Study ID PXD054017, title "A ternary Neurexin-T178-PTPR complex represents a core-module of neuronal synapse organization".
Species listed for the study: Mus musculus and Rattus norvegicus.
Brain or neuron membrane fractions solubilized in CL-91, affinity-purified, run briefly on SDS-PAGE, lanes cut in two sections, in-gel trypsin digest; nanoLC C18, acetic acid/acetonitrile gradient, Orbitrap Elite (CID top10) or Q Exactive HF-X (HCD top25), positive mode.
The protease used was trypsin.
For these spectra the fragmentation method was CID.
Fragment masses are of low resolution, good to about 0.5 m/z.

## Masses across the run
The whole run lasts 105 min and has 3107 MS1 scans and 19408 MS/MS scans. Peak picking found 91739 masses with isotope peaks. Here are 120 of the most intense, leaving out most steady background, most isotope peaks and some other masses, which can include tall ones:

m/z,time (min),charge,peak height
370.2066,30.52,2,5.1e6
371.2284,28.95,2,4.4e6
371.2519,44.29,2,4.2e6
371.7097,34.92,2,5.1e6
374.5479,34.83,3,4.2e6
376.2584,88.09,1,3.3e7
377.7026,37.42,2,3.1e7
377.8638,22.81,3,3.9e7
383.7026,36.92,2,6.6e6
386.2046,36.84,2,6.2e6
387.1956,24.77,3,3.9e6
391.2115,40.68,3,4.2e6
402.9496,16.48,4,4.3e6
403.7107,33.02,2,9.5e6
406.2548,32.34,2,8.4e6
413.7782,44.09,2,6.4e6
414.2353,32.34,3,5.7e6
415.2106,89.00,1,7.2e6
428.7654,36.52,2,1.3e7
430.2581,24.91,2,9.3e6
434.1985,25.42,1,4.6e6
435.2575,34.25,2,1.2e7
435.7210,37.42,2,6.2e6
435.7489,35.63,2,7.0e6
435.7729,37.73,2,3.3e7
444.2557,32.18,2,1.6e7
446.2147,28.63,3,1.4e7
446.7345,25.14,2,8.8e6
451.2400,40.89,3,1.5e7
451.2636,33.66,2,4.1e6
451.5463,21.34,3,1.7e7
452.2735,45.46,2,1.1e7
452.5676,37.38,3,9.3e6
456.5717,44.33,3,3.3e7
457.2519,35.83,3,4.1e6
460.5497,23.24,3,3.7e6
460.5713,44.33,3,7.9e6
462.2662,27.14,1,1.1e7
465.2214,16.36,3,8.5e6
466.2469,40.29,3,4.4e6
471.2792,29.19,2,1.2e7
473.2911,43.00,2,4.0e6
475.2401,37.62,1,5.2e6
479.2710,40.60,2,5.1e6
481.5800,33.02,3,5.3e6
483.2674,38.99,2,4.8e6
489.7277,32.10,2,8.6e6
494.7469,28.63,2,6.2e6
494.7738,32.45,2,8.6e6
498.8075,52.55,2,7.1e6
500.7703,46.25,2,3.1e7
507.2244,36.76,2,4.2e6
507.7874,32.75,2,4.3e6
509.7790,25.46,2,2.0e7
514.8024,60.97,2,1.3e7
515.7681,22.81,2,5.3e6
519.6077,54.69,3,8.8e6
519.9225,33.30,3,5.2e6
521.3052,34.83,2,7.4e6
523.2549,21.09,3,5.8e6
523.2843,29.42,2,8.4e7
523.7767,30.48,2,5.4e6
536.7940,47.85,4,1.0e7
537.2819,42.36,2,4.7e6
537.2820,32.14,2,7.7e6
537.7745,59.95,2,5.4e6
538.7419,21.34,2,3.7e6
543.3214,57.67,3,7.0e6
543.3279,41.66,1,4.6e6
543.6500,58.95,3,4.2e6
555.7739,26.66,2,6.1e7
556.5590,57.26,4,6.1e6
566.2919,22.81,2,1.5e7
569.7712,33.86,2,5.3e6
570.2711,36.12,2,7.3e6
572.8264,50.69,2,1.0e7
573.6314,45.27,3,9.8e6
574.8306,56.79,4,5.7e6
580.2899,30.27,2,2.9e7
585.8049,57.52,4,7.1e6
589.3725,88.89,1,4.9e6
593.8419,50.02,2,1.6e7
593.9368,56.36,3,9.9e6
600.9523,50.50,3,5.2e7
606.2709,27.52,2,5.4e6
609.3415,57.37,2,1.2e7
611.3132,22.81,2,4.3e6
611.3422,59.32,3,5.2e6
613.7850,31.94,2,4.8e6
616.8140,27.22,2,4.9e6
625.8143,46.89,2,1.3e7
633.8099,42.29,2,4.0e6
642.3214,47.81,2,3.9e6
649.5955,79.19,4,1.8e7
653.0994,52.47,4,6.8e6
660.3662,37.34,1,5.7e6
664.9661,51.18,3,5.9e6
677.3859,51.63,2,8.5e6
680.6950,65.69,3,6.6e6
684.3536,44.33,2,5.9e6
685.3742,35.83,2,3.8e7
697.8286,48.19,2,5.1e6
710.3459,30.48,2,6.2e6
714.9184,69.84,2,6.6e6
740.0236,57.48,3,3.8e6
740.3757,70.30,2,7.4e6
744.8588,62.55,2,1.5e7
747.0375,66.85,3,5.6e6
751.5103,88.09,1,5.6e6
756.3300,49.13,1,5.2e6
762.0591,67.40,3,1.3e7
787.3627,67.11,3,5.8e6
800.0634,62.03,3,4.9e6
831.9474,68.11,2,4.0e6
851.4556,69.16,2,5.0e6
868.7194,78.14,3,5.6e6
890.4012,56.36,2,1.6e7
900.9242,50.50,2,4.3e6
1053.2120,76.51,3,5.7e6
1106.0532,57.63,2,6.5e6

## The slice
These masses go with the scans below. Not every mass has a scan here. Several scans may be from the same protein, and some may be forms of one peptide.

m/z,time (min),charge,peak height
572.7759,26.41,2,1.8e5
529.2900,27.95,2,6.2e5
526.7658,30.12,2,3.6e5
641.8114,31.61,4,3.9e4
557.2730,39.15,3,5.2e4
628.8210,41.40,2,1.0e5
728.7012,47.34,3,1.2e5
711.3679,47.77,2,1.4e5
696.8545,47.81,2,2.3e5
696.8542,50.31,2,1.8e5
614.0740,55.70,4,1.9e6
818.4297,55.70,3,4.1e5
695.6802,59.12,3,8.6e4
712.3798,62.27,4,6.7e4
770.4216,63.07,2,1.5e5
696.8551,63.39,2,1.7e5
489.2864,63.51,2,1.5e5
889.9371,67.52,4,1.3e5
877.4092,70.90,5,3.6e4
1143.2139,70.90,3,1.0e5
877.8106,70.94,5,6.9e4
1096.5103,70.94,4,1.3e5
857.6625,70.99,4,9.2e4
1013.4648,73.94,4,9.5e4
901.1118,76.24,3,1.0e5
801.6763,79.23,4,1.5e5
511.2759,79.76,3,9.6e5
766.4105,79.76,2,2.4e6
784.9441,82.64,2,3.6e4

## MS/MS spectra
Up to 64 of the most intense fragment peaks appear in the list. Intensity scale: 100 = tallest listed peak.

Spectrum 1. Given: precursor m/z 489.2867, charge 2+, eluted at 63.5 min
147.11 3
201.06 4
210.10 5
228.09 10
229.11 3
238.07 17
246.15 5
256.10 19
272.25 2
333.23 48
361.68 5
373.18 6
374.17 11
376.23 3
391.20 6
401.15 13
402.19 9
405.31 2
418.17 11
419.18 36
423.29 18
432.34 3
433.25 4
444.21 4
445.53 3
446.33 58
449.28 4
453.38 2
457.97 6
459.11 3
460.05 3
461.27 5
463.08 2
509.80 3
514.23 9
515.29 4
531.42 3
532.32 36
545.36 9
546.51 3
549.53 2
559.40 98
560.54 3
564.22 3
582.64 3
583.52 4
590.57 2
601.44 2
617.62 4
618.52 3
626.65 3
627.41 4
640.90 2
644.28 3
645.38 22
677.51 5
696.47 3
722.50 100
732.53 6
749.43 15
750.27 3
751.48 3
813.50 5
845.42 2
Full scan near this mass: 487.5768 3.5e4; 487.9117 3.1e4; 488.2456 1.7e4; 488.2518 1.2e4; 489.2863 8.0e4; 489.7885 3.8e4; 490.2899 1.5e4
Potential peptides:
  (+27.99)-NLYIISVK: 85%
Protein: Large ribosomal subunit protein uL14 (Rpl23, P62830)
Fragment annotation:
- 722.50: y6
- 559.40: y5
- 446.33: y4
- 333.23: y3
- 532.32: b4
- 419.18: b3
- 645.38: b5
- 256.10: b2
- 238.07: b2-H2O
- 401.15: b3-H2O
- 418.17: y7 2+
- 228.09: a2
- 514.23: b4-H2O
- 732.53: b6
- 391.20: a3
- 813.50: b7-H2O
- 246.15: y2
- 627.41: b5-H2O
- 560.54: y5 iso1
- 147.11: y1

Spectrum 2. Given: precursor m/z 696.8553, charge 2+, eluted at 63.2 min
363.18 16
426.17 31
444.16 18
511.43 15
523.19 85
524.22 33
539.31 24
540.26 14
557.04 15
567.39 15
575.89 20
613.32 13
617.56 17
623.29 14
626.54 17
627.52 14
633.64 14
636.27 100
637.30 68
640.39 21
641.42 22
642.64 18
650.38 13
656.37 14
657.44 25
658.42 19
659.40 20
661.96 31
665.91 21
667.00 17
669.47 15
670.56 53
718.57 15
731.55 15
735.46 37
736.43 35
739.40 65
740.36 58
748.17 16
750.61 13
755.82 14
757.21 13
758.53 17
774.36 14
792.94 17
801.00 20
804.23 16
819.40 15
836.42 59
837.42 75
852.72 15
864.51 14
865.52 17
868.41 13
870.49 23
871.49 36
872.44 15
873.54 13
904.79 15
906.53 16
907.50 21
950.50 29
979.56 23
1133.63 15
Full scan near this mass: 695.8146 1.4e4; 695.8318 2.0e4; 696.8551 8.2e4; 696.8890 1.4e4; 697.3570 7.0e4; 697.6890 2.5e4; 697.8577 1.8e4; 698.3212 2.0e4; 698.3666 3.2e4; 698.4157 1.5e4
Potential peptides:
  (+27.99)-ITNSLTVLC(+57.02)SEK: 80%
  IT(+27.99)NSLTVLC(+57.02)SEK: 5%
These differ only in where the modification sits.
Protein: Eukaryotic translation initiation factor 3 subunit J-A (Eif3j1, Q3UGC7) (or a close relative)
Fragment annotation for the leading candidate:
- 636.27: y5
- 523.19: y4
- 739.40: b7-H2O
- 836.42: y7
- 735.46: y6
- 524.22: y4 iso1
- 426.17: b4-H2O
- 539.31: b5-H2O
- 870.49: b8
- 640.39: b6-H2O
- 575.89: y10 2+
- 444.16: b4
- 626.54: y11 2+
- 363.18: y3
- 819.40: y7-NH3

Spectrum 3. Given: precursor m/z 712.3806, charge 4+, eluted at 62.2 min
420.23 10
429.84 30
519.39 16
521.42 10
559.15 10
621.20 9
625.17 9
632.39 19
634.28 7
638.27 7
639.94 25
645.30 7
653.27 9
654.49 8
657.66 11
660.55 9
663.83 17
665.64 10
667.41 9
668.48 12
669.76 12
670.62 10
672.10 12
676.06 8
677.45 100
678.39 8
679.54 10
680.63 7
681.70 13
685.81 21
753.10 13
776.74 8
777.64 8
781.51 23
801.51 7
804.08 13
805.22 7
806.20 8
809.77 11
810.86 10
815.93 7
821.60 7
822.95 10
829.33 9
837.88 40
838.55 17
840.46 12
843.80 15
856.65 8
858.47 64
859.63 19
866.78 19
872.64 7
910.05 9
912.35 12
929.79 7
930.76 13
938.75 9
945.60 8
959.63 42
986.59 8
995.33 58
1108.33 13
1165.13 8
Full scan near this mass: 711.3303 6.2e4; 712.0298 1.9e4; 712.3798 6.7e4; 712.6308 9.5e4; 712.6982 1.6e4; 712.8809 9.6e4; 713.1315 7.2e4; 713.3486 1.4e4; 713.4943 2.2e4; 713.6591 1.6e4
Potential peptides:
  GHKEIINTIDGVGGLGIGEGAPEIVTGSR: 90%
Protein: Dynein axonemal assembly factor 10 (Dnaaf10, Q8BGF3)
Fragment annotation:
- 858.47: y8
- 995.33: b21 2+
- 959.63: b20 2+
- 837.88: b17 2+
- 429.84: y8 2+
- 781.51: b16 2+
- 866.78: b18 2+
- 859.63: y8 iso1
- 632.39: y6
- 519.39: y5
- 1108.33: b23 2+
- 753.10: b15 2+
- 930.76: y28 3+ or b19 2+
- 672.10: y14 2+
- 840.46: y8-H2O
- 420.23: y4
- 986.59: y10

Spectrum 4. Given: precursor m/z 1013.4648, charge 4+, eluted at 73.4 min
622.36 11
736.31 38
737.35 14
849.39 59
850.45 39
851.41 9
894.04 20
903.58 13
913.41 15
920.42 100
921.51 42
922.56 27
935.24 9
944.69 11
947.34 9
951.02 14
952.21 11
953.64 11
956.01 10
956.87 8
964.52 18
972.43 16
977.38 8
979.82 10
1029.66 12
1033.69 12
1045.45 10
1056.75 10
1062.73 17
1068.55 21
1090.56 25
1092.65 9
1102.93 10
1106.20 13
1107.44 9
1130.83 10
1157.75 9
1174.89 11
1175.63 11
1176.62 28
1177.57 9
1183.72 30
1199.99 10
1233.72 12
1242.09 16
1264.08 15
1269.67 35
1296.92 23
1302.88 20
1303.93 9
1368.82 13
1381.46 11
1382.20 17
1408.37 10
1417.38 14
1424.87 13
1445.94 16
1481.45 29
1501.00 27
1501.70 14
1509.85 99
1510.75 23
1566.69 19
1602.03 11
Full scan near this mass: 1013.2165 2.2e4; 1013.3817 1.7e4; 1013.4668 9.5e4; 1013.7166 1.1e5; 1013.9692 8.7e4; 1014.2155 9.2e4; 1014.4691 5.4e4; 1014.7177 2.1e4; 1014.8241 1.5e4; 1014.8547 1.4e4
Potential peptides: unassigned

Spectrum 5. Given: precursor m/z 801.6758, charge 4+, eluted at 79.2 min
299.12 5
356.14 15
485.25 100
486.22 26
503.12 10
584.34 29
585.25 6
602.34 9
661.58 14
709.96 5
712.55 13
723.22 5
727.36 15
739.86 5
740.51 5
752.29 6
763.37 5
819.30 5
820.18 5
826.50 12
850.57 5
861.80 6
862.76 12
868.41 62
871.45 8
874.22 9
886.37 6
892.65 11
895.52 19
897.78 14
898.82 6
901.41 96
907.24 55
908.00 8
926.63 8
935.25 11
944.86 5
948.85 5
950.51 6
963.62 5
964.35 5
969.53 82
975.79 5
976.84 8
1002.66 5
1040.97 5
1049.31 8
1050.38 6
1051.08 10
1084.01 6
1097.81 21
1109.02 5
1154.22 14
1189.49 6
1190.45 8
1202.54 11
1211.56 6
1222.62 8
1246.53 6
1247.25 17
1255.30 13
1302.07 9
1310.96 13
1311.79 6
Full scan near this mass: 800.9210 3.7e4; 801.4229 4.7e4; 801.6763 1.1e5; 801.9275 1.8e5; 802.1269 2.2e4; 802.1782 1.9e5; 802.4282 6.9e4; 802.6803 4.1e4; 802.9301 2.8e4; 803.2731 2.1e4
Potential peptides:
  SVPWLKAGEASPPVFQEDAALDLSLAAHRK: 75%
Protein: Retinoic acid-induced protein 2 (Rai2, Q9QVY8), if the peptide is right
Fragment annotation:
- 485.25: b9 2+
- 969.53: b18 2+
- 1097.81: b21 2+
- 895.52: y8
- 1247.25: y24 2+
- 356.14: b6 2+
- 1255.30: b24 2+
- 1202.54: b23-H2O 2+ or y23-H2O 2+
- 950.51: b9-H2O
- 1040.97: b20 2+

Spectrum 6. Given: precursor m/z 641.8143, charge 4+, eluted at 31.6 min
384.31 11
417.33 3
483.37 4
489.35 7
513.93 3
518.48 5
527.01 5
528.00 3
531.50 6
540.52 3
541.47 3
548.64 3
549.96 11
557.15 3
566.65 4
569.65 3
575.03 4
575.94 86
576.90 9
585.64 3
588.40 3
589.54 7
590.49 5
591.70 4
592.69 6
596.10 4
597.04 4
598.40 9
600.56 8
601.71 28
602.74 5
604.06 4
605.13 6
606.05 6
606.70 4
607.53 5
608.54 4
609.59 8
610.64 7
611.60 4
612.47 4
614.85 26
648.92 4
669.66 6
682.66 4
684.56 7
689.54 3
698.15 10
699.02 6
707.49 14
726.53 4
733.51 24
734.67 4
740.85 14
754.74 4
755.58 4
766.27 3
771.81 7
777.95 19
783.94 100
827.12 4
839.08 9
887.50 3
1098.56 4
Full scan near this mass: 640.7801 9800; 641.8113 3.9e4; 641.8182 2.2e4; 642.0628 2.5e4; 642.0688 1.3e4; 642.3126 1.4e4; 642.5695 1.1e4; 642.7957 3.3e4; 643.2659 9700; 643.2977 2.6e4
Potential peptides:
  REHAN(+0.98)IDAQSGSQAPNPSTTISPGK: 10%
  REHANIDAQSGSQ(+0.98)APNPSTTISPGK: 5%
  R(+0.98)EHANIDAQSGSQAPNPSTTISPGK: 5%
  REHANIDAQ(+0.98)SGSQAPNPSTTISPGK: 5%
These differ only in where the modification sits.
Protein: NAD-dependent protein deacetylase sirtuin-2 (Sirt2, Q8VDQ8), if the peptide is right
Fragment annotation for the leading candidate:
- 549.96: y11 2+
- 698.15: b13 2+
- 1098.56: y11
- 887.50: y9

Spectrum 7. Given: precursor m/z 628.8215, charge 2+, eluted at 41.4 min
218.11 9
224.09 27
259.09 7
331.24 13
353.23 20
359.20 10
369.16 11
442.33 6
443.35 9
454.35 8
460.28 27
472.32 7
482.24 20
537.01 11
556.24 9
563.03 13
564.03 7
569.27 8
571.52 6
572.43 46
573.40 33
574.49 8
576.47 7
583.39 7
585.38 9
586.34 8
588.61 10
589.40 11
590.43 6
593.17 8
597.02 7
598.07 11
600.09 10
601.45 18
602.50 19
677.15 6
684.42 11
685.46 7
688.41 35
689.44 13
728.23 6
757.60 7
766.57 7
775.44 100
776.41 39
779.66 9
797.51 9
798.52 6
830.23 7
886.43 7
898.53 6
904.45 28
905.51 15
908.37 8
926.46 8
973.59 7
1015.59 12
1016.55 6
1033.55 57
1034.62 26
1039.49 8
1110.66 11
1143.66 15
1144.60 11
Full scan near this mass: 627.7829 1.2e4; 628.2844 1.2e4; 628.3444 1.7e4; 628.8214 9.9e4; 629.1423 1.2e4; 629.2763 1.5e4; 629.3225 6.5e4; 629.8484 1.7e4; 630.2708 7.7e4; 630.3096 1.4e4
Potential peptides: no peptide assigned

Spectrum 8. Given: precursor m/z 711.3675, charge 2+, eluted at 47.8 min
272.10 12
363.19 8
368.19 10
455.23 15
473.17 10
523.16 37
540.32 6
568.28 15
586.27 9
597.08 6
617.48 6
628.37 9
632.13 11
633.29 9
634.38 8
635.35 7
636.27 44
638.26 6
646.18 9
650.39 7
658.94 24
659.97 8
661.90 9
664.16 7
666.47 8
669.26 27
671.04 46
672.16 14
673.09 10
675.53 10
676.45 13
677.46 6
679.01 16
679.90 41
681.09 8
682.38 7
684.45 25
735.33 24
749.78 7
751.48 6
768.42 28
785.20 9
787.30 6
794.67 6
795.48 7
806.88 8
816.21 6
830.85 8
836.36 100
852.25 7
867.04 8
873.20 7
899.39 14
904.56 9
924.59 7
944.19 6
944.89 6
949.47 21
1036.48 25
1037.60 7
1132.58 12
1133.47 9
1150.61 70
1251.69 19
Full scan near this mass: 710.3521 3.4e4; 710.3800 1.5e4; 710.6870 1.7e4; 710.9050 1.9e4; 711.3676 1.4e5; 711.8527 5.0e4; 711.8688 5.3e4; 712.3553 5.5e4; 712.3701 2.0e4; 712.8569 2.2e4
Potential peptides:
  (+57.02)-ITNSLTVLC(+57.02)SEK: 75%
Protein: Eukaryotic translation initiation factor 3 subunit J-A (Eif3j1, Q3UGC7) (or a close relative), if the peptide is right
Fragment annotation:
- 836.36: y7
- 1150.61: y10
- 636.27: y5
- 523.16: y4
- 768.42: b7-H2O
- 669.26: b6-H2O
- 1036.48: y9
- 735.33: y6
- 949.47: y8
- 1251.69: y11
- 568.28: b5-H2O
- 455.23: b4-H2O
- 899.39: b8
- 1132.58: y10-H2O
- 272.10: b2
- 368.19: b3-H2O
- 473.17: b4
- 586.27: b5
- 363.19: y3
- 1037.60: y9 iso1

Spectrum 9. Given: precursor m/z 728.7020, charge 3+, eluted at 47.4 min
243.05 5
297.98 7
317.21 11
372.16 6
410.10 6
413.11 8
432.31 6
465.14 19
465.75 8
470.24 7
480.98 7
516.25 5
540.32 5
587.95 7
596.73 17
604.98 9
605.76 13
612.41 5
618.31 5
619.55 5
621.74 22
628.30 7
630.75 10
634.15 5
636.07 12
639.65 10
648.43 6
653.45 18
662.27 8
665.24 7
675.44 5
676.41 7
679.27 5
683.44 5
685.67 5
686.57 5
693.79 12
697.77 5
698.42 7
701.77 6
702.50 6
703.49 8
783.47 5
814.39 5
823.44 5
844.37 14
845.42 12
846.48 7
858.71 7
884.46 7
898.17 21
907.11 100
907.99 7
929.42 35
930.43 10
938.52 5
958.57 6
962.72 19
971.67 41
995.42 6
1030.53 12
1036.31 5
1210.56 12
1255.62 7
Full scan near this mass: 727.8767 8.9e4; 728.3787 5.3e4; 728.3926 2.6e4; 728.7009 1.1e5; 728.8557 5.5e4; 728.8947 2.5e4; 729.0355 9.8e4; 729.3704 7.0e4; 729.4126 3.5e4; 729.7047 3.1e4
Potential peptides:
  LEEPEESKVLTPEEQLADK: 99%
Protein: Eukaryotic translation initiation factor 3 subunit J-A (Eif3j1, Q3UGC7) (or a close relative)
Fragment annotation:
- 907.11: y16 2+
- 971.67: y17 2+
- 929.42: y8
- 621.74: y11 2+
- 898.17: y16-H2O 2+
- 465.14: y8 2+
- 1030.53: y9
- 930.43: y8 iso1
- 604.98: y16 3+
- 703.49: y6
- 858.71: y15 2+
- 1255.62: b11
- 628.30: b11 2+
- 372.16: b3
- 1036.31: y18 2+
- 243.05: b2

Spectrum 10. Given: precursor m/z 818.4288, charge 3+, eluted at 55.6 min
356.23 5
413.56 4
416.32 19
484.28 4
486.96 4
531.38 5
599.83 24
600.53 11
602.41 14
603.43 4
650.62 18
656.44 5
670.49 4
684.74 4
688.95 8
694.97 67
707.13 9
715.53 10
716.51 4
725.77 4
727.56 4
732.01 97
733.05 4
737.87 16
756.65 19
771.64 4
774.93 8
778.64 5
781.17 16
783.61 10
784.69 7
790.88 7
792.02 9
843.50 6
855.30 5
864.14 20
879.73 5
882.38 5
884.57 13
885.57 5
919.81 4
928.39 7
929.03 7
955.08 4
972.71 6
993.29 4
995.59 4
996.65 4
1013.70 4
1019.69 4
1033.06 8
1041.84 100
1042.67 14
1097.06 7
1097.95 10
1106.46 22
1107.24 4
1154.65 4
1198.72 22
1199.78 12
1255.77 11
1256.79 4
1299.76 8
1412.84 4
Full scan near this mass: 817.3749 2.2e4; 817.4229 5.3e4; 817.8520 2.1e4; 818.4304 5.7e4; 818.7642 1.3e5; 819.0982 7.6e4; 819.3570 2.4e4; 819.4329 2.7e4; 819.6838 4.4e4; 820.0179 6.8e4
Against scan 9, the neutral mass is about 269.18 Da heavier. The peaks in common include that scan's b11. Moved by the same mass, divided by the ion's charge: scan 9's y6 to 972.71 (y8 here), y8 to 1198.72 (y10 here), y8 2+ to 599.83 (y10 2+ here), y9 to 1299.76 (y11 here), y11 2+ to 756.65 (y13 2+ here).
Potential peptides:
  LEEPEESKVLTPEEQLADKLR: 99%
Protein: Eukaryotic translation initiation factor 3 subunit J-A (Eif3j1, Q3UGC7) (or a close relative)
Fragment annotation:
- 1041.84: y18 2+
- 732.01: y19-H2O 3+
- 694.97: y18 3+
- 599.83: y10 2+
- 1198.72: y10
- 1106.46: y19 2+
- 864.14: y15 2+
- 416.32: y3
- 756.65: y13 2+
- 650.62: y11 2+
- 737.87: y19 3+
- 781.17: y20 3+
- 602.41: y5
- 1199.78: y10 iso1
- 1255.77: b11
- 715.53: y6
- 707.13: y12 2+
- 1299.76: y11
- 972.71: y8
- 843.50: y7
- 531.38: y4
- 1019.69: b18 2+
- 993.29: y17 2+
- 1412.84: y12
- 1154.65: b10
- 603.43: y5 iso1
- 486.96: y8 2+
- 716.51: y6 iso1
- 1256.79: b11 iso1

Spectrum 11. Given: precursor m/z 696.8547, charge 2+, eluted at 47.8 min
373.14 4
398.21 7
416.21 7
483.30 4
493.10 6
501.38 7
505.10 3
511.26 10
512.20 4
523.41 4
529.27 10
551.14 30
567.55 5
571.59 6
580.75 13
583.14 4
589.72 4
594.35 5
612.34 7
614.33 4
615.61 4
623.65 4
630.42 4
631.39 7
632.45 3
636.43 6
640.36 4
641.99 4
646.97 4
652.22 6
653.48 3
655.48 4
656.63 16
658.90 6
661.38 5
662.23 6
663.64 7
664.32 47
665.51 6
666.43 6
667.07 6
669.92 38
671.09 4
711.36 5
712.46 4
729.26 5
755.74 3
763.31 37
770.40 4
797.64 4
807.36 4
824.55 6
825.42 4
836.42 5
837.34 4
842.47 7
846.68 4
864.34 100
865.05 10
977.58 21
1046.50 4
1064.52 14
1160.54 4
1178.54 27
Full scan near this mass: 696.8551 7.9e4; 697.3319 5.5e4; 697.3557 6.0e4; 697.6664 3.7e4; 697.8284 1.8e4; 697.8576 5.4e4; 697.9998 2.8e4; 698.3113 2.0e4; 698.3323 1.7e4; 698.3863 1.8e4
Potential peptides:
  ITNSLTVLC(+57.02)S(+27.99)EK: 90%
Protein: Eukaryotic translation initiation factor 3 subunit J-A (Eif3j1, Q3UGC7) (or a close relative)
Fragment annotation:
- 864.34: y7
- 664.32: y5
- 763.31: y6
- 551.14: y4
- 1178.54: y10
- 977.58: y8
- 1064.52: y9
- 580.75: y10-H2O 2+
- 529.27: b5
- 511.26: b5-H2O
- 842.47: b8
- 612.34: b6-H2O
- 398.21: b4-H2O
- 416.21: b4
- 824.55: b8-H2O
- 665.51: y5 iso1
- 711.36: b7-H2O
- 1160.54: y10-H2O
- 1046.50: y9-H2O
- 630.42: b6

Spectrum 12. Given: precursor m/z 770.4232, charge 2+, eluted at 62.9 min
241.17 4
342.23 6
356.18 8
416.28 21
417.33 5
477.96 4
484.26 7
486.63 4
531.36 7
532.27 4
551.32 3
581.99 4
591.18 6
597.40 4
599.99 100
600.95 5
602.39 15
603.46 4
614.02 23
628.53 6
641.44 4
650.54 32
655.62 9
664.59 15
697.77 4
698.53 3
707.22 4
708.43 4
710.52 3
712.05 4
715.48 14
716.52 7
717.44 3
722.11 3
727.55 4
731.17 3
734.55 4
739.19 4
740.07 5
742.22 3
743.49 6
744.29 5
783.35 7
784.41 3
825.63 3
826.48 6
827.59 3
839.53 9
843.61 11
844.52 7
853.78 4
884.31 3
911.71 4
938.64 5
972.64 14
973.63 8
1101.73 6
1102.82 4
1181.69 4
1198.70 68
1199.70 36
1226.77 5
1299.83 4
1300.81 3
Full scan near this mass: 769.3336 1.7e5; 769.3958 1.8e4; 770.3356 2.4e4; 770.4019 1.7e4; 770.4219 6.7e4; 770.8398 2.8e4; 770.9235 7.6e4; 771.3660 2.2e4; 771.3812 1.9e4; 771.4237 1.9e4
Against scan 10, the neutral mass is about 913.43 Da lighter. Shared peaks include scan 10's y5, y6, y7, y8, y10, y10 2+, y11 and y11 2+. Moved by the same mass: scan 10's b10 to 241.17 (b2 here), b11 to 342.23 (b3 here).
Potential peptides:
  (+27.99)-VLTPEEQLADKLR: 90%
Protein: Eukaryotic translation initiation factor 3 subunit J-A (Eif3j1, Q3UGC7) (or a close relative)
Fragment annotation:
- 599.99: y10 2+
- 1198.70: y10
- 1199.70: y10 iso1
- 650.54: y11 2+
- 416.28: y3
- 602.39: y5
- 972.64: y8
- 715.48: y6
- 843.61: y7
- 973.63: y8 iso1
- 716.52: y6 iso1
- 531.36: y4
- 844.52: y7 iso1
- 1101.73: y9
- 826.48: y7-NH3
- 342.23: b3
- 417.33: y3 iso1
- 938.64: b8
- 603.46: y5 iso1
- 1299.83: y11
- 1181.69: y10-NH3
- 241.17: b2
- 1102.82: y9 iso1
- 1300.81: y11 iso1
- 827.59: y7-NH3 iso1

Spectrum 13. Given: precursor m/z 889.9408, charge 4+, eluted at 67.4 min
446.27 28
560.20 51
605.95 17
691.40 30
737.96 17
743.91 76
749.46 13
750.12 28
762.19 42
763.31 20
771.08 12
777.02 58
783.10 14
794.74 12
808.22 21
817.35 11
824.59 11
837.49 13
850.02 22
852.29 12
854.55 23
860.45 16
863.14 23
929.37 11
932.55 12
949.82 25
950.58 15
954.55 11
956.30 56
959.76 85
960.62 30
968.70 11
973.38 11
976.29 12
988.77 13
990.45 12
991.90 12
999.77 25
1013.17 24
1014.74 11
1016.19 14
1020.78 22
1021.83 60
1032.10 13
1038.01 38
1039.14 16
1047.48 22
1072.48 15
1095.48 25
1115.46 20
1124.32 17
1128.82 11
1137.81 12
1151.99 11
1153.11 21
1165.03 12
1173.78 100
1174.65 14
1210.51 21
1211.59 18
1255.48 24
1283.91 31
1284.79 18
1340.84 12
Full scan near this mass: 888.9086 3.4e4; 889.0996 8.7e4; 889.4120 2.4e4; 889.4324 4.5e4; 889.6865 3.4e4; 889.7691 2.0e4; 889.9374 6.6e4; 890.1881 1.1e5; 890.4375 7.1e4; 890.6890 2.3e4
Potential peptides:
  KLQEESDLELAKETFGVNNTVYGIDAMNPSSR at M+1: 80%
  KLQEESDLELAKETFGVNN(+0.98)TVYGIDAMNPSSR: 5%
The extra dalton could be deamidation or an isotope peak.
Protein: Eukaryotic translation initiation factor 3 subunit J-A (Eif3j1, Q3UGC7) (or a close relative)
Fragment annotation for the leading candidate:
- 1173.78: b21 2+
- 959.76: b17 2+
- 1021.83: y19 2+
- 956.30: b26 3+
- 560.20: y5
- 762.19: y7
- 1283.91: b23 2+
- 691.40: y6
- 446.27: y4
- 1255.48: b22 2+
- 1047.48: y10
- 1210.51: y11
- 763.31: y7 iso1
- 1211.59: y11 iso1
- 605.95: y11 2+
- 1124.32: b20 2+
- 860.45: y8-NH3 or y16-H2O 2+
- 1072.48: b9
- 990.45: y9

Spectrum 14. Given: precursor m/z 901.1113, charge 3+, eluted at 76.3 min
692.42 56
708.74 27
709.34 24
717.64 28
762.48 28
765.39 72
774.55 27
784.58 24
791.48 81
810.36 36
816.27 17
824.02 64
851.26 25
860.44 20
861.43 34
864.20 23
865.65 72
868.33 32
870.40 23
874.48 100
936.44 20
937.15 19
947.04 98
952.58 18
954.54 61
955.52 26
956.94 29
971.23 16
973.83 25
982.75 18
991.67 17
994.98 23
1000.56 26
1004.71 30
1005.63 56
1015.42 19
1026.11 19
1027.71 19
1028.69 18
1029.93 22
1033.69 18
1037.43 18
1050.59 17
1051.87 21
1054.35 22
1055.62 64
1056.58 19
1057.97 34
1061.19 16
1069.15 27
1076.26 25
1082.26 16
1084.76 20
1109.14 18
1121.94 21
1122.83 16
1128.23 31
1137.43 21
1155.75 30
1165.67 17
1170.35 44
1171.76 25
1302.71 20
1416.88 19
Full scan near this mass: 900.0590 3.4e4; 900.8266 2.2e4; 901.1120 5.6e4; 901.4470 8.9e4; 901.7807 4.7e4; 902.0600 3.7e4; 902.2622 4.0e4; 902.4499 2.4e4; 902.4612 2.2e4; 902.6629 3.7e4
Potential peptides:
  NEDEDSPNK(+27.99)LYTLVTYVPVTTFK: 20%
  (+27.99)-NEDEDSPNKLYTLVTYVPVTTFK: 10%
  NEDEDS(+27.99)PNKLYTLVTYVPVTTFK: 5%
These differ only in where the modification sits.
Protein: Large ribosomal subunit protein eL31 (Rpl31, P62900), if the peptide is right
Fragment annotation for the leading candidate:
- 874.48: b15 2+
- 947.04: b16-H2O 2+
- 791.48: y7
- 765.39: b13-H2O 2+
- 824.02: b14 2+
- 1055.62: y9
- 954.54: y8
- 692.42: y6
- 1005.63: b17 2+
- 955.52: y8 iso1
- 1054.35: b18 2+
- 1056.58: y9 iso1

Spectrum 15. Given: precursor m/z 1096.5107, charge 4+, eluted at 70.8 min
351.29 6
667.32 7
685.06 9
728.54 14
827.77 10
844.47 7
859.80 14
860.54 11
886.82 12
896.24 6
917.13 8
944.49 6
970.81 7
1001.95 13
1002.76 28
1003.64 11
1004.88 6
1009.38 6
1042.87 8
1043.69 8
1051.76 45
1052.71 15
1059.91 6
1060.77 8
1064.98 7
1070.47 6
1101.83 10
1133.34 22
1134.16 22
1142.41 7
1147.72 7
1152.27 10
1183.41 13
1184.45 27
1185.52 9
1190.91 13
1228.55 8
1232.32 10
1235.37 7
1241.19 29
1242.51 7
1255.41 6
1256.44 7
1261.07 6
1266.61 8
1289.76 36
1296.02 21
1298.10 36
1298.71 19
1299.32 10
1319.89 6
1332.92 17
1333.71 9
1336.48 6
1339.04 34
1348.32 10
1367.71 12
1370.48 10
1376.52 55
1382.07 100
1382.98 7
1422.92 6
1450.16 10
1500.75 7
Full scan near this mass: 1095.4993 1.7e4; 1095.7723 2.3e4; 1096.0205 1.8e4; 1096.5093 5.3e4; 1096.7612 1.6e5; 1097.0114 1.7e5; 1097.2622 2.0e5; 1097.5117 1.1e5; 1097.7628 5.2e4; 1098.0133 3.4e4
Potential peptides:
  LQEESDLELAKETFGVNNTVYGIDAM(+15.99)NPSSRDDFTEFGK: 90%
Protein: Eukaryotic translation initiation factor 3 subunit J-A (Eif3j1, Q3UGC7) (or a close relative)
Fragment annotation:
- 1184.45: y10-NH3 or y32-H2O 3+
- 1133.34: y20 2+
- 728.54: y6
- 1183.41: y21 2+ or y10-H2O
- 1001.95: y18 2+
- 1367.71: b12-H2O or y12-H2O
- 827.77: y22 3+
- 1266.61: y34 3+
- 917.13: y16 2+
- 1256.44: b11
- 944.49: b8
- 1059.91: b19 2+
- 351.29: y3

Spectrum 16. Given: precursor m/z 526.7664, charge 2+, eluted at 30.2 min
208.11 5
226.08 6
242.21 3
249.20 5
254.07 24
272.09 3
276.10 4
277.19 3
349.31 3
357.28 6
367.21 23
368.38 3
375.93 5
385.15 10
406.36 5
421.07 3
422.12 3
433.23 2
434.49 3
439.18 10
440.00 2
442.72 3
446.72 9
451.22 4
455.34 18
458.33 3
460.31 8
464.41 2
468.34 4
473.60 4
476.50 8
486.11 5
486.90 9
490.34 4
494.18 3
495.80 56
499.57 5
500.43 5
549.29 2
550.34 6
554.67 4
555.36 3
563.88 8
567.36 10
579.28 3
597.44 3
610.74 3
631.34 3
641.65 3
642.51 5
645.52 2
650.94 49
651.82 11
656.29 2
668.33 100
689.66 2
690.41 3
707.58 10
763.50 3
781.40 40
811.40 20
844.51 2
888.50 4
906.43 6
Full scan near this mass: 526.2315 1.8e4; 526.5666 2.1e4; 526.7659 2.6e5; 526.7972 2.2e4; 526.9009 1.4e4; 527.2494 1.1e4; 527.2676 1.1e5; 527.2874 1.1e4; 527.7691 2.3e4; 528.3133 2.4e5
Potential peptides:
  (+27.99)-DKITQYEK: 80%
Protein: Eukaryotic translation initiation factor 3 subunit J-A (Eif3j1, Q3UGC7) (or a close relative), if the peptide is right
Fragment annotation:
- 668.33: y5
- 781.40: y6
- 254.07: b2-H2O
- 367.21: b3-H2O
- 455.34: y7 2+
- 439.18: y3
- 567.36: y4
- 385.15: b3
- 357.28: a3
- 906.43: b7
- 550.34: y4-NH3
- 888.50: b7-H2O
- 276.10: y2
- 468.34: b4-H2O
- 368.38: b3-H2O iso1
- 272.09: b2
- 440.00: y3 iso1
- 549.29: y4-H2O

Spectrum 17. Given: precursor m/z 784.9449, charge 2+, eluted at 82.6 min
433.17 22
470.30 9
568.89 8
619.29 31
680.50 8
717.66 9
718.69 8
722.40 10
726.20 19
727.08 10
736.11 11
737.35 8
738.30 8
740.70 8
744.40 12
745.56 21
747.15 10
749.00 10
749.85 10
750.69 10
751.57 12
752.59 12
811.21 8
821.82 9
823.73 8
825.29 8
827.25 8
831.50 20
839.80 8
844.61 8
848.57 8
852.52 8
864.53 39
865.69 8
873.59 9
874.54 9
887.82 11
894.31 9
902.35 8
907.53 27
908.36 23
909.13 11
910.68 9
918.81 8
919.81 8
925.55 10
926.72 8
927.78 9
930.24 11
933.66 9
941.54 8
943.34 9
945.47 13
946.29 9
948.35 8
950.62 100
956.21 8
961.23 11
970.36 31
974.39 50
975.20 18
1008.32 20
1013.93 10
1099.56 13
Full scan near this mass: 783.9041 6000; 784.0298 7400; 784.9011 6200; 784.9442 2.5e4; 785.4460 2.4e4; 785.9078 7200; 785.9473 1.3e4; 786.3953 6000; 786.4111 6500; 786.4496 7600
Potential peptides: unknown

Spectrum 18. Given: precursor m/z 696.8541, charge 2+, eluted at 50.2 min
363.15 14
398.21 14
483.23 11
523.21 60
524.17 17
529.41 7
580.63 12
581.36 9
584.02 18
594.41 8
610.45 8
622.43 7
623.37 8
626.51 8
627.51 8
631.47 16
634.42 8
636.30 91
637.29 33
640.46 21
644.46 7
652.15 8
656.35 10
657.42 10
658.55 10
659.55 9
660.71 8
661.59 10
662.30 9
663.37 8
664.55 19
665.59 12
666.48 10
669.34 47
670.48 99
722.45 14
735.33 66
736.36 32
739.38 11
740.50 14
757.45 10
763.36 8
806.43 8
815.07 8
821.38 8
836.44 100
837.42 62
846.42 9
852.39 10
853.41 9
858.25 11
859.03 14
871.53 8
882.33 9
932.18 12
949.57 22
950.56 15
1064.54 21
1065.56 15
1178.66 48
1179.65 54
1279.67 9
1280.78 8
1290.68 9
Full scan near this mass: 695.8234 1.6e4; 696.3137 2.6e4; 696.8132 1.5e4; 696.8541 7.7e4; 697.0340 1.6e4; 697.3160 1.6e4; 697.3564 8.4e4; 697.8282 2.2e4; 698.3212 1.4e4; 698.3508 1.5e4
Potential peptides:
  ITNS(+27.99)LTVLC(+57.02)SEK: 85%
Protein: Eukaryotic translation initiation factor 3 subunit J-A (Eif3j1, Q3UGC7) (or a close relative)
Fragment annotation:
- 836.44: y7
- 636.30: y5
- 735.33: y6
- 837.42: y7 iso1
- 523.21: y4
- 1178.66: y10
- 637.29: y5 iso1
- 736.36: y6 iso1
- 949.57: y8
- 640.46: y11 2+ or b6-H2O
- 1064.54: y9
- 524.17: y4 iso1
- 1065.56: y9 iso1
- 950.56: y8 iso1
- 363.15: y3
- 739.38: b7-H2O
- 852.39: b8-H2O
- 757.45: b7
- 1279.67: y11
- 1280.78: y11 iso1
- 529.41: a5

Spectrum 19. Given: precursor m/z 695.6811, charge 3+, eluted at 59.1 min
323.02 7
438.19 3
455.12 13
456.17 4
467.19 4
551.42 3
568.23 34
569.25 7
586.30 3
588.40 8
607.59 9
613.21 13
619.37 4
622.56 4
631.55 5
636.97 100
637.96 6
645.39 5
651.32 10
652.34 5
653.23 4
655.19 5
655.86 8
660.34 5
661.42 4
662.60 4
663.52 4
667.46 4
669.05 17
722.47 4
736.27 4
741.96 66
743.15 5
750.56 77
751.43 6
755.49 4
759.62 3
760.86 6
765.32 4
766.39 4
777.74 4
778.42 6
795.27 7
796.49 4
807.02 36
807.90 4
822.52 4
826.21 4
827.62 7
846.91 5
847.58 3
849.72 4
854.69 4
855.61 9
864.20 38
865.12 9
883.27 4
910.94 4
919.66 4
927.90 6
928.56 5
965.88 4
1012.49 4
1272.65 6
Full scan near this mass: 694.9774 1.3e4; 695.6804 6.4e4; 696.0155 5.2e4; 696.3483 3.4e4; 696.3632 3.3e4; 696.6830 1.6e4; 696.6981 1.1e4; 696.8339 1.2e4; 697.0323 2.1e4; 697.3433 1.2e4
Potential peptides:
  ETQNLQVPYFVDKNFDK: 99%
Protein: DnaJ homolog subfamily C member 18 (Dnajc18, Q9CZJ9)
Fragment annotation:
- 636.97: y10 2+
- 750.56: y12 2+
- 864.20: y14 2+
- 807.02: y13 2+
- 568.23: b5-H2O
- 455.12: b4-H2O
- 613.21: y15-H2O 3+
- 651.32: y5
- 588.40: y9 2+
- 1272.65: y10
- 660.34: b11 2+
- 652.34: y5 iso1
- 1012.49: y8
- 586.30: b5

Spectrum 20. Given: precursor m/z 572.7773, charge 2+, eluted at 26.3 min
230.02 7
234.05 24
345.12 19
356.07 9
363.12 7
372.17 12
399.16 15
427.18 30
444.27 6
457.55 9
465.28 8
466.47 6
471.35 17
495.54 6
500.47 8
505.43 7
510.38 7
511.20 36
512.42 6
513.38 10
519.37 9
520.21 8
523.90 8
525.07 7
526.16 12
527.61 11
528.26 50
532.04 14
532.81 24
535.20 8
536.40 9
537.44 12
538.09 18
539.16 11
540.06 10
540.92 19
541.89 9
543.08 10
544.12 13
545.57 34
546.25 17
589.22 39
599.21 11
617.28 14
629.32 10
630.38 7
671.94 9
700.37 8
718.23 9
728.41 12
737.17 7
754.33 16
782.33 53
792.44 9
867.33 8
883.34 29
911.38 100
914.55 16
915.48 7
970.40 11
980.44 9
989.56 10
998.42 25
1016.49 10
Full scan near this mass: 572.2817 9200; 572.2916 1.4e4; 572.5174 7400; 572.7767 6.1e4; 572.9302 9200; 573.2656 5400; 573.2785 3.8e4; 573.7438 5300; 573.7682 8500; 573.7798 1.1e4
Potential peptides: no confident match

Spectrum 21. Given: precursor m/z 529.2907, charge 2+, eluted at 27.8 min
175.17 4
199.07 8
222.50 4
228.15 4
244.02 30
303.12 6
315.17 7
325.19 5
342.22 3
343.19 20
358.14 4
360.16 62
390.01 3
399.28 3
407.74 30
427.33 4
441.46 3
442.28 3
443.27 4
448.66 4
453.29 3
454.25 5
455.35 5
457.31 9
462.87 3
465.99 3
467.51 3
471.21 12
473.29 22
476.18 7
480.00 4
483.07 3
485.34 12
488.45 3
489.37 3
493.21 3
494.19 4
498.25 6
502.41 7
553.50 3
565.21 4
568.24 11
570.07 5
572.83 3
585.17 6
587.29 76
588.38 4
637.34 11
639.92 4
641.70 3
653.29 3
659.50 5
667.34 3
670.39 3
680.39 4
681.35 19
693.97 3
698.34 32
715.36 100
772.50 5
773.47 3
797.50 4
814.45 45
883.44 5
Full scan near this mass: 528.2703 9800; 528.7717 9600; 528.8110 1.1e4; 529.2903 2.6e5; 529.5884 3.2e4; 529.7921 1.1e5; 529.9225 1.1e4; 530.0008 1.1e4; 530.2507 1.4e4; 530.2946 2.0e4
Potential peptides:
  SGVVQNIGQR: 99%
Protein: Small ribosomal subunit protein uS5m (Mrps5, Q99N87)
Fragment annotation:
- 715.36: y6
- 587.29: y5
- 360.16: y3
- 814.45: y7
- 698.34: b7
- 407.74: y7 2+
- 244.02: b3
- 473.29: y4
- 343.19: b4
- 681.35: b7-NH3
- 471.21: b5
- 568.24: b6-NH3
- 457.31: y8 2+
- 315.17: a4
- 303.12: y2
- 883.44: b9
- 454.25: b5-NH3
- 325.19: b4-H2O
- 588.38: y5 iso1
- 680.39: b7-H2O
- 175.17: y1
- 443.27: a5
- 453.29: b5-H2O
- 342.22: y3-H2O
- 670.39: a7

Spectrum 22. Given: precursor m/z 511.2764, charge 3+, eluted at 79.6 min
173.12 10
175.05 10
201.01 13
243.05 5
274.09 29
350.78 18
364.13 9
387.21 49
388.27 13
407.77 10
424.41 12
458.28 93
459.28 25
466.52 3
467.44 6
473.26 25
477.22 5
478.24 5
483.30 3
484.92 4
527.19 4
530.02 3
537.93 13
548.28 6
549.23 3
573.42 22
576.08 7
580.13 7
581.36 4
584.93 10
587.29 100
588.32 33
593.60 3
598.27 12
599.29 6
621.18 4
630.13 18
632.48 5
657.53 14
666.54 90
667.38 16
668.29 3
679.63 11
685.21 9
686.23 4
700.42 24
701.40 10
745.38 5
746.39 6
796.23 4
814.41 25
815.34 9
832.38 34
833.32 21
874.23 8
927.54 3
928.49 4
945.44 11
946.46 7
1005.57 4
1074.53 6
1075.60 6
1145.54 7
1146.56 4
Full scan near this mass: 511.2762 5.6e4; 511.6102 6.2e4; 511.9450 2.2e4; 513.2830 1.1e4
Potential peptides:
  SLYYASFLEALVR: 99%
Protein: Eukaryotic translation initiation factor 3 subunit J-A (Eif3j1, Q3UGC7) (or a close relative)
Fragment annotation:
- 587.29: y5
- 458.28: y4
- 666.54: y11 2+
- 387.21: y3
- 832.38: b7
- 588.32: y5 iso1
- 274.09: y2
- 459.28: y4 iso1
- 473.26: b8 2+
- 814.41: b7-H2O
- 700.42: y6
- 573.42: b10 2+
- 833.32: b7 iso1
- 350.78: y6 2+
- 630.13: b11 2+
- 657.53: y11-H2O 2+
- 201.01: b2
- 537.93: b9 2+
- 388.27: y3 iso1
- 598.27: b5
- 424.41: y7 2+
- 679.63: b12 2+
- 945.44: b8
- 701.40: y6 iso1
- 407.77: b7-H2O 2+
- 173.12: a2
- 175.05: y1
- 584.93: y10 2+
- 364.13: b3
- 685.21: b6
- 815.34: b7-H2O iso1
- 1145.54: b10
- 946.46: b8 iso1
- 599.29: b5 iso1
- 1074.53: b9
- 1005.57: y9
- 527.19: b4
- 1146.56: b10 iso1
- 686.23: b6 iso1

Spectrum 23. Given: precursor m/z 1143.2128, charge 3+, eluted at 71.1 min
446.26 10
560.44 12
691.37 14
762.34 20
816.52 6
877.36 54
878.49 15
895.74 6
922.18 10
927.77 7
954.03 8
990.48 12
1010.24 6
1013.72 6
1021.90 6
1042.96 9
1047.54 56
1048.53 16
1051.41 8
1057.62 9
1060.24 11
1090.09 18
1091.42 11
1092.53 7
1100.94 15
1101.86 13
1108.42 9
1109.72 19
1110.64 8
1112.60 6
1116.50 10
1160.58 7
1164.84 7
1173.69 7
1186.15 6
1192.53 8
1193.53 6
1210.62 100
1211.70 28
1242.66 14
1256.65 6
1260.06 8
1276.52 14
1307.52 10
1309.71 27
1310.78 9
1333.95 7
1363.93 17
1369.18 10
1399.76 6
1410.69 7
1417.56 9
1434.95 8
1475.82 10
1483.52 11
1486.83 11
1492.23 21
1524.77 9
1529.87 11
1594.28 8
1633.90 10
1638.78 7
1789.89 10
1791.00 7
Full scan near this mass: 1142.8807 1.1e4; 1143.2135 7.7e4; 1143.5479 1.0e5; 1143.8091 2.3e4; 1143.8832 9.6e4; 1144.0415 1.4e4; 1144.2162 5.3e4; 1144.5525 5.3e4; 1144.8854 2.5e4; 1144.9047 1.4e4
Potential peptides:
  LQEESDLELAKETFGVNNTVYGIDAMNPSSR: 99%
Protein: Eukaryotic translation initiation factor 3 subunit J-A (Eif3j1, Q3UGC7) (or a close relative)
Fragment annotation:
- 1210.62: y11
- 1047.54: y10
- 877.36: y8
- 1211.70: y11 iso1
- 1309.71: y12
- 762.34: y7
- 1109.72: b20 2+
- 1363.93: y25 2+
- 1048.53: y10 iso1
- 878.49: y8 iso1
- 1276.52: b23 2+
- 691.37: y6
- 1242.66: y23 2+
- 560.44: y5
- 990.48: y9
- 1060.24: b19 2+
- 1486.83: b13
- 1369.18: b25 2+
- 446.26: y4
- 1789.89: b16
- 1307.52: y24 2+
- 1633.90: b14
- 1310.78: y12 iso1
- 1524.77: y14
- 1057.62: b9
- 1434.95: b26 2+
- 1192.53: y11-H2O
- 1410.69: y13
- 1333.95: b24 2+
- 1638.78: y15
- 1791.00: b16 iso1
- 1256.65: b11
- 895.74: b16 2+
- 1021.90: y19 2+
- 1186.15: y22 2+

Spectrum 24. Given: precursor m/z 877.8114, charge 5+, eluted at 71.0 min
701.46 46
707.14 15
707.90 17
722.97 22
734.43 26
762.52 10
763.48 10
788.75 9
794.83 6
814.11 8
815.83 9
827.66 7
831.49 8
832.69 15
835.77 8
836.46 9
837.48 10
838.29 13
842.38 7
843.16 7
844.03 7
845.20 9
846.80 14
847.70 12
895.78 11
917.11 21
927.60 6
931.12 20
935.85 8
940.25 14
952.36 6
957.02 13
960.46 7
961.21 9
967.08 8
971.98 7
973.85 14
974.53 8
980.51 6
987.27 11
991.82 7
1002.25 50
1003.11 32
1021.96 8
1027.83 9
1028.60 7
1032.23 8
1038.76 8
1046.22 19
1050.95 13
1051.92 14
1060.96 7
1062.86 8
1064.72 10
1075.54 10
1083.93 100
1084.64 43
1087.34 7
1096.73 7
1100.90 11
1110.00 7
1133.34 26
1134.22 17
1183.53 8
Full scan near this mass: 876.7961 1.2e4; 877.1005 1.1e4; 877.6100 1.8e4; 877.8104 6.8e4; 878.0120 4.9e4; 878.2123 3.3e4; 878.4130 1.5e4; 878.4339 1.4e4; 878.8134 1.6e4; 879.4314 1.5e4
Potential peptides:
  LQEESDLELAKETFGVNNTVYGIDAM(+15.99)NPSSRDDFTEFGK at M+2: 50%
  LQEESDLELAKETFGVNNTVYGIDAMNP(+15.99)SSRDDFTEFGK at M+2: 15%
These differ only in where the modification sits.
Protein: Eukaryotic translation initiation factor 3 subunit J-A (Eif3j1, Q3UGC7) (or a close relative), if the peptide is right
Fragment annotation for the leading candidate:
- 1083.93: y19 2+
- 1002.25: y18 2+
- 1133.34: y20 2+
- 1183.53: y21 2+ or y10-H2O

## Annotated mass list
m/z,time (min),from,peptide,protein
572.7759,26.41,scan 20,unlabelled,-
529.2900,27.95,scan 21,SGVVQNIGQR,Mrps5
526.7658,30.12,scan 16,(+27.99)-DKITQYEK (uncertain),"Eif3j1 (or a close relative), if the peptide is right"
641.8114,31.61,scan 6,REHAN(+0.98)IDAQSGSQAPNPSTTISPGK (only a guess),"Sirt2, if the peptide is right"
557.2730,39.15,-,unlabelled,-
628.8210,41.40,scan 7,unlabelled,-
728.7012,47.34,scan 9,LEEPEESKVLTPEEQLADK,Eif3j1 (or a close relative)
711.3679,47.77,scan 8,(+57.02)-ITNSLTVLC(+57.02)SEK (uncertain),"Eif3j1 (or a close relative), if the peptide is right"
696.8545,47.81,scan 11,ITNSLTVLC(+57.02)S(+27.99)EK,Eif3j1 (or a close relative)
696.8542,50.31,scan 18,ITNS(+27.99)LTVLC(+57.02)SEK,Eif3j1 (or a close relative)
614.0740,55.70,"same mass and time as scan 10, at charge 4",LEEPEESKVLTPEEQLADKLR,Eif3j1 (or a close relative)
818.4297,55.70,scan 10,LEEPEESKVLTPEEQLADKLR,Eif3j1 (or a close relative)
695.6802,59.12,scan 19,ETQNLQVPYFVDKNFDK,Dnajc18
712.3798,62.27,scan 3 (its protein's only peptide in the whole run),GHKEIINTIDGVGGLGIGEGAPEIVTGSR,Dnaaf10 (rests on one peptide)
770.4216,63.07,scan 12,(+27.99)-VLTPEEQLADKLR,Eif3j1 (or a close relative)
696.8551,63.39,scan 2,(+27.99)-ITNSLTVLC(+57.02)SEK (site uncertain),Eif3j1 (or a close relative)
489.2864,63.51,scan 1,(+27.99)-NLYIISVK,Rpl23
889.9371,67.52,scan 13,KLQEESDLELAKETFGVNNTVYGIDAMNPSSR at M+1 (uncertain),Eif3j1 (or a close relative)
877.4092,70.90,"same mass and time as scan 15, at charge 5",LQEESDLELAKETFGVNNTVYGIDAM(+15.99)NPSSRDDFTEFGK,Eif3j1 (or a close relative)
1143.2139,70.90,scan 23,LQEESDLELAKETFGVNNTVYGIDAMNPSSR,Eif3j1 (or a close relative)
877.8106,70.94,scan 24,LQEESDLELAKETFGVNNTVYGIDAM(+15.99)NPSSRDDFTEFGK at M+2 (uncertain),"Eif3j1 (or a close relative), if the peptide is right"
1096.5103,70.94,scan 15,LQEESDLELAKETFGVNNTVYGIDAM(+15.99)NPSSRDDFTEFGK,Eif3j1 (or a close relative)
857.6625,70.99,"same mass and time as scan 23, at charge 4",LQEESDLELAKETFGVNNTVYGIDAMNPSSR,Eif3j1 (or a close relative)
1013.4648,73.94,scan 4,unlabelled,-
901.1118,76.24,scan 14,NEDEDSPNK(+27.99)LYTLVTYVPVTTFK (only a guess),"Rpl31, if the peptide is right"
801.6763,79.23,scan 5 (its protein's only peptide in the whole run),SVPWLKAGEASPPVFQEDAALDLSLAAHRK (uncertain),"Rai2, if the peptide is right (rests on one peptide)"
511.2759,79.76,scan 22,SLYYASFLEALVR,Eif3j1 (or a close relative)
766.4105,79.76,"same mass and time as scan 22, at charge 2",SLYYASFLEALVR,Eif3j1 (or a close relative)
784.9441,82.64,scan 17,unlabelled,-

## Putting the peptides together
- Scans 2, 9, 10, 11, 12, 13, 15, 18, 22 and 23: 8 peptides of Eukaryotic translation initiation factor 3 subunit J-A (Eif3j1, Q3UGC7). These scans cover residues 102-122, 125-164, 176-188 and 202-213 of its 261 residues. Each could also come from a close relative. Scans 8, 16 and 24 may belong here too.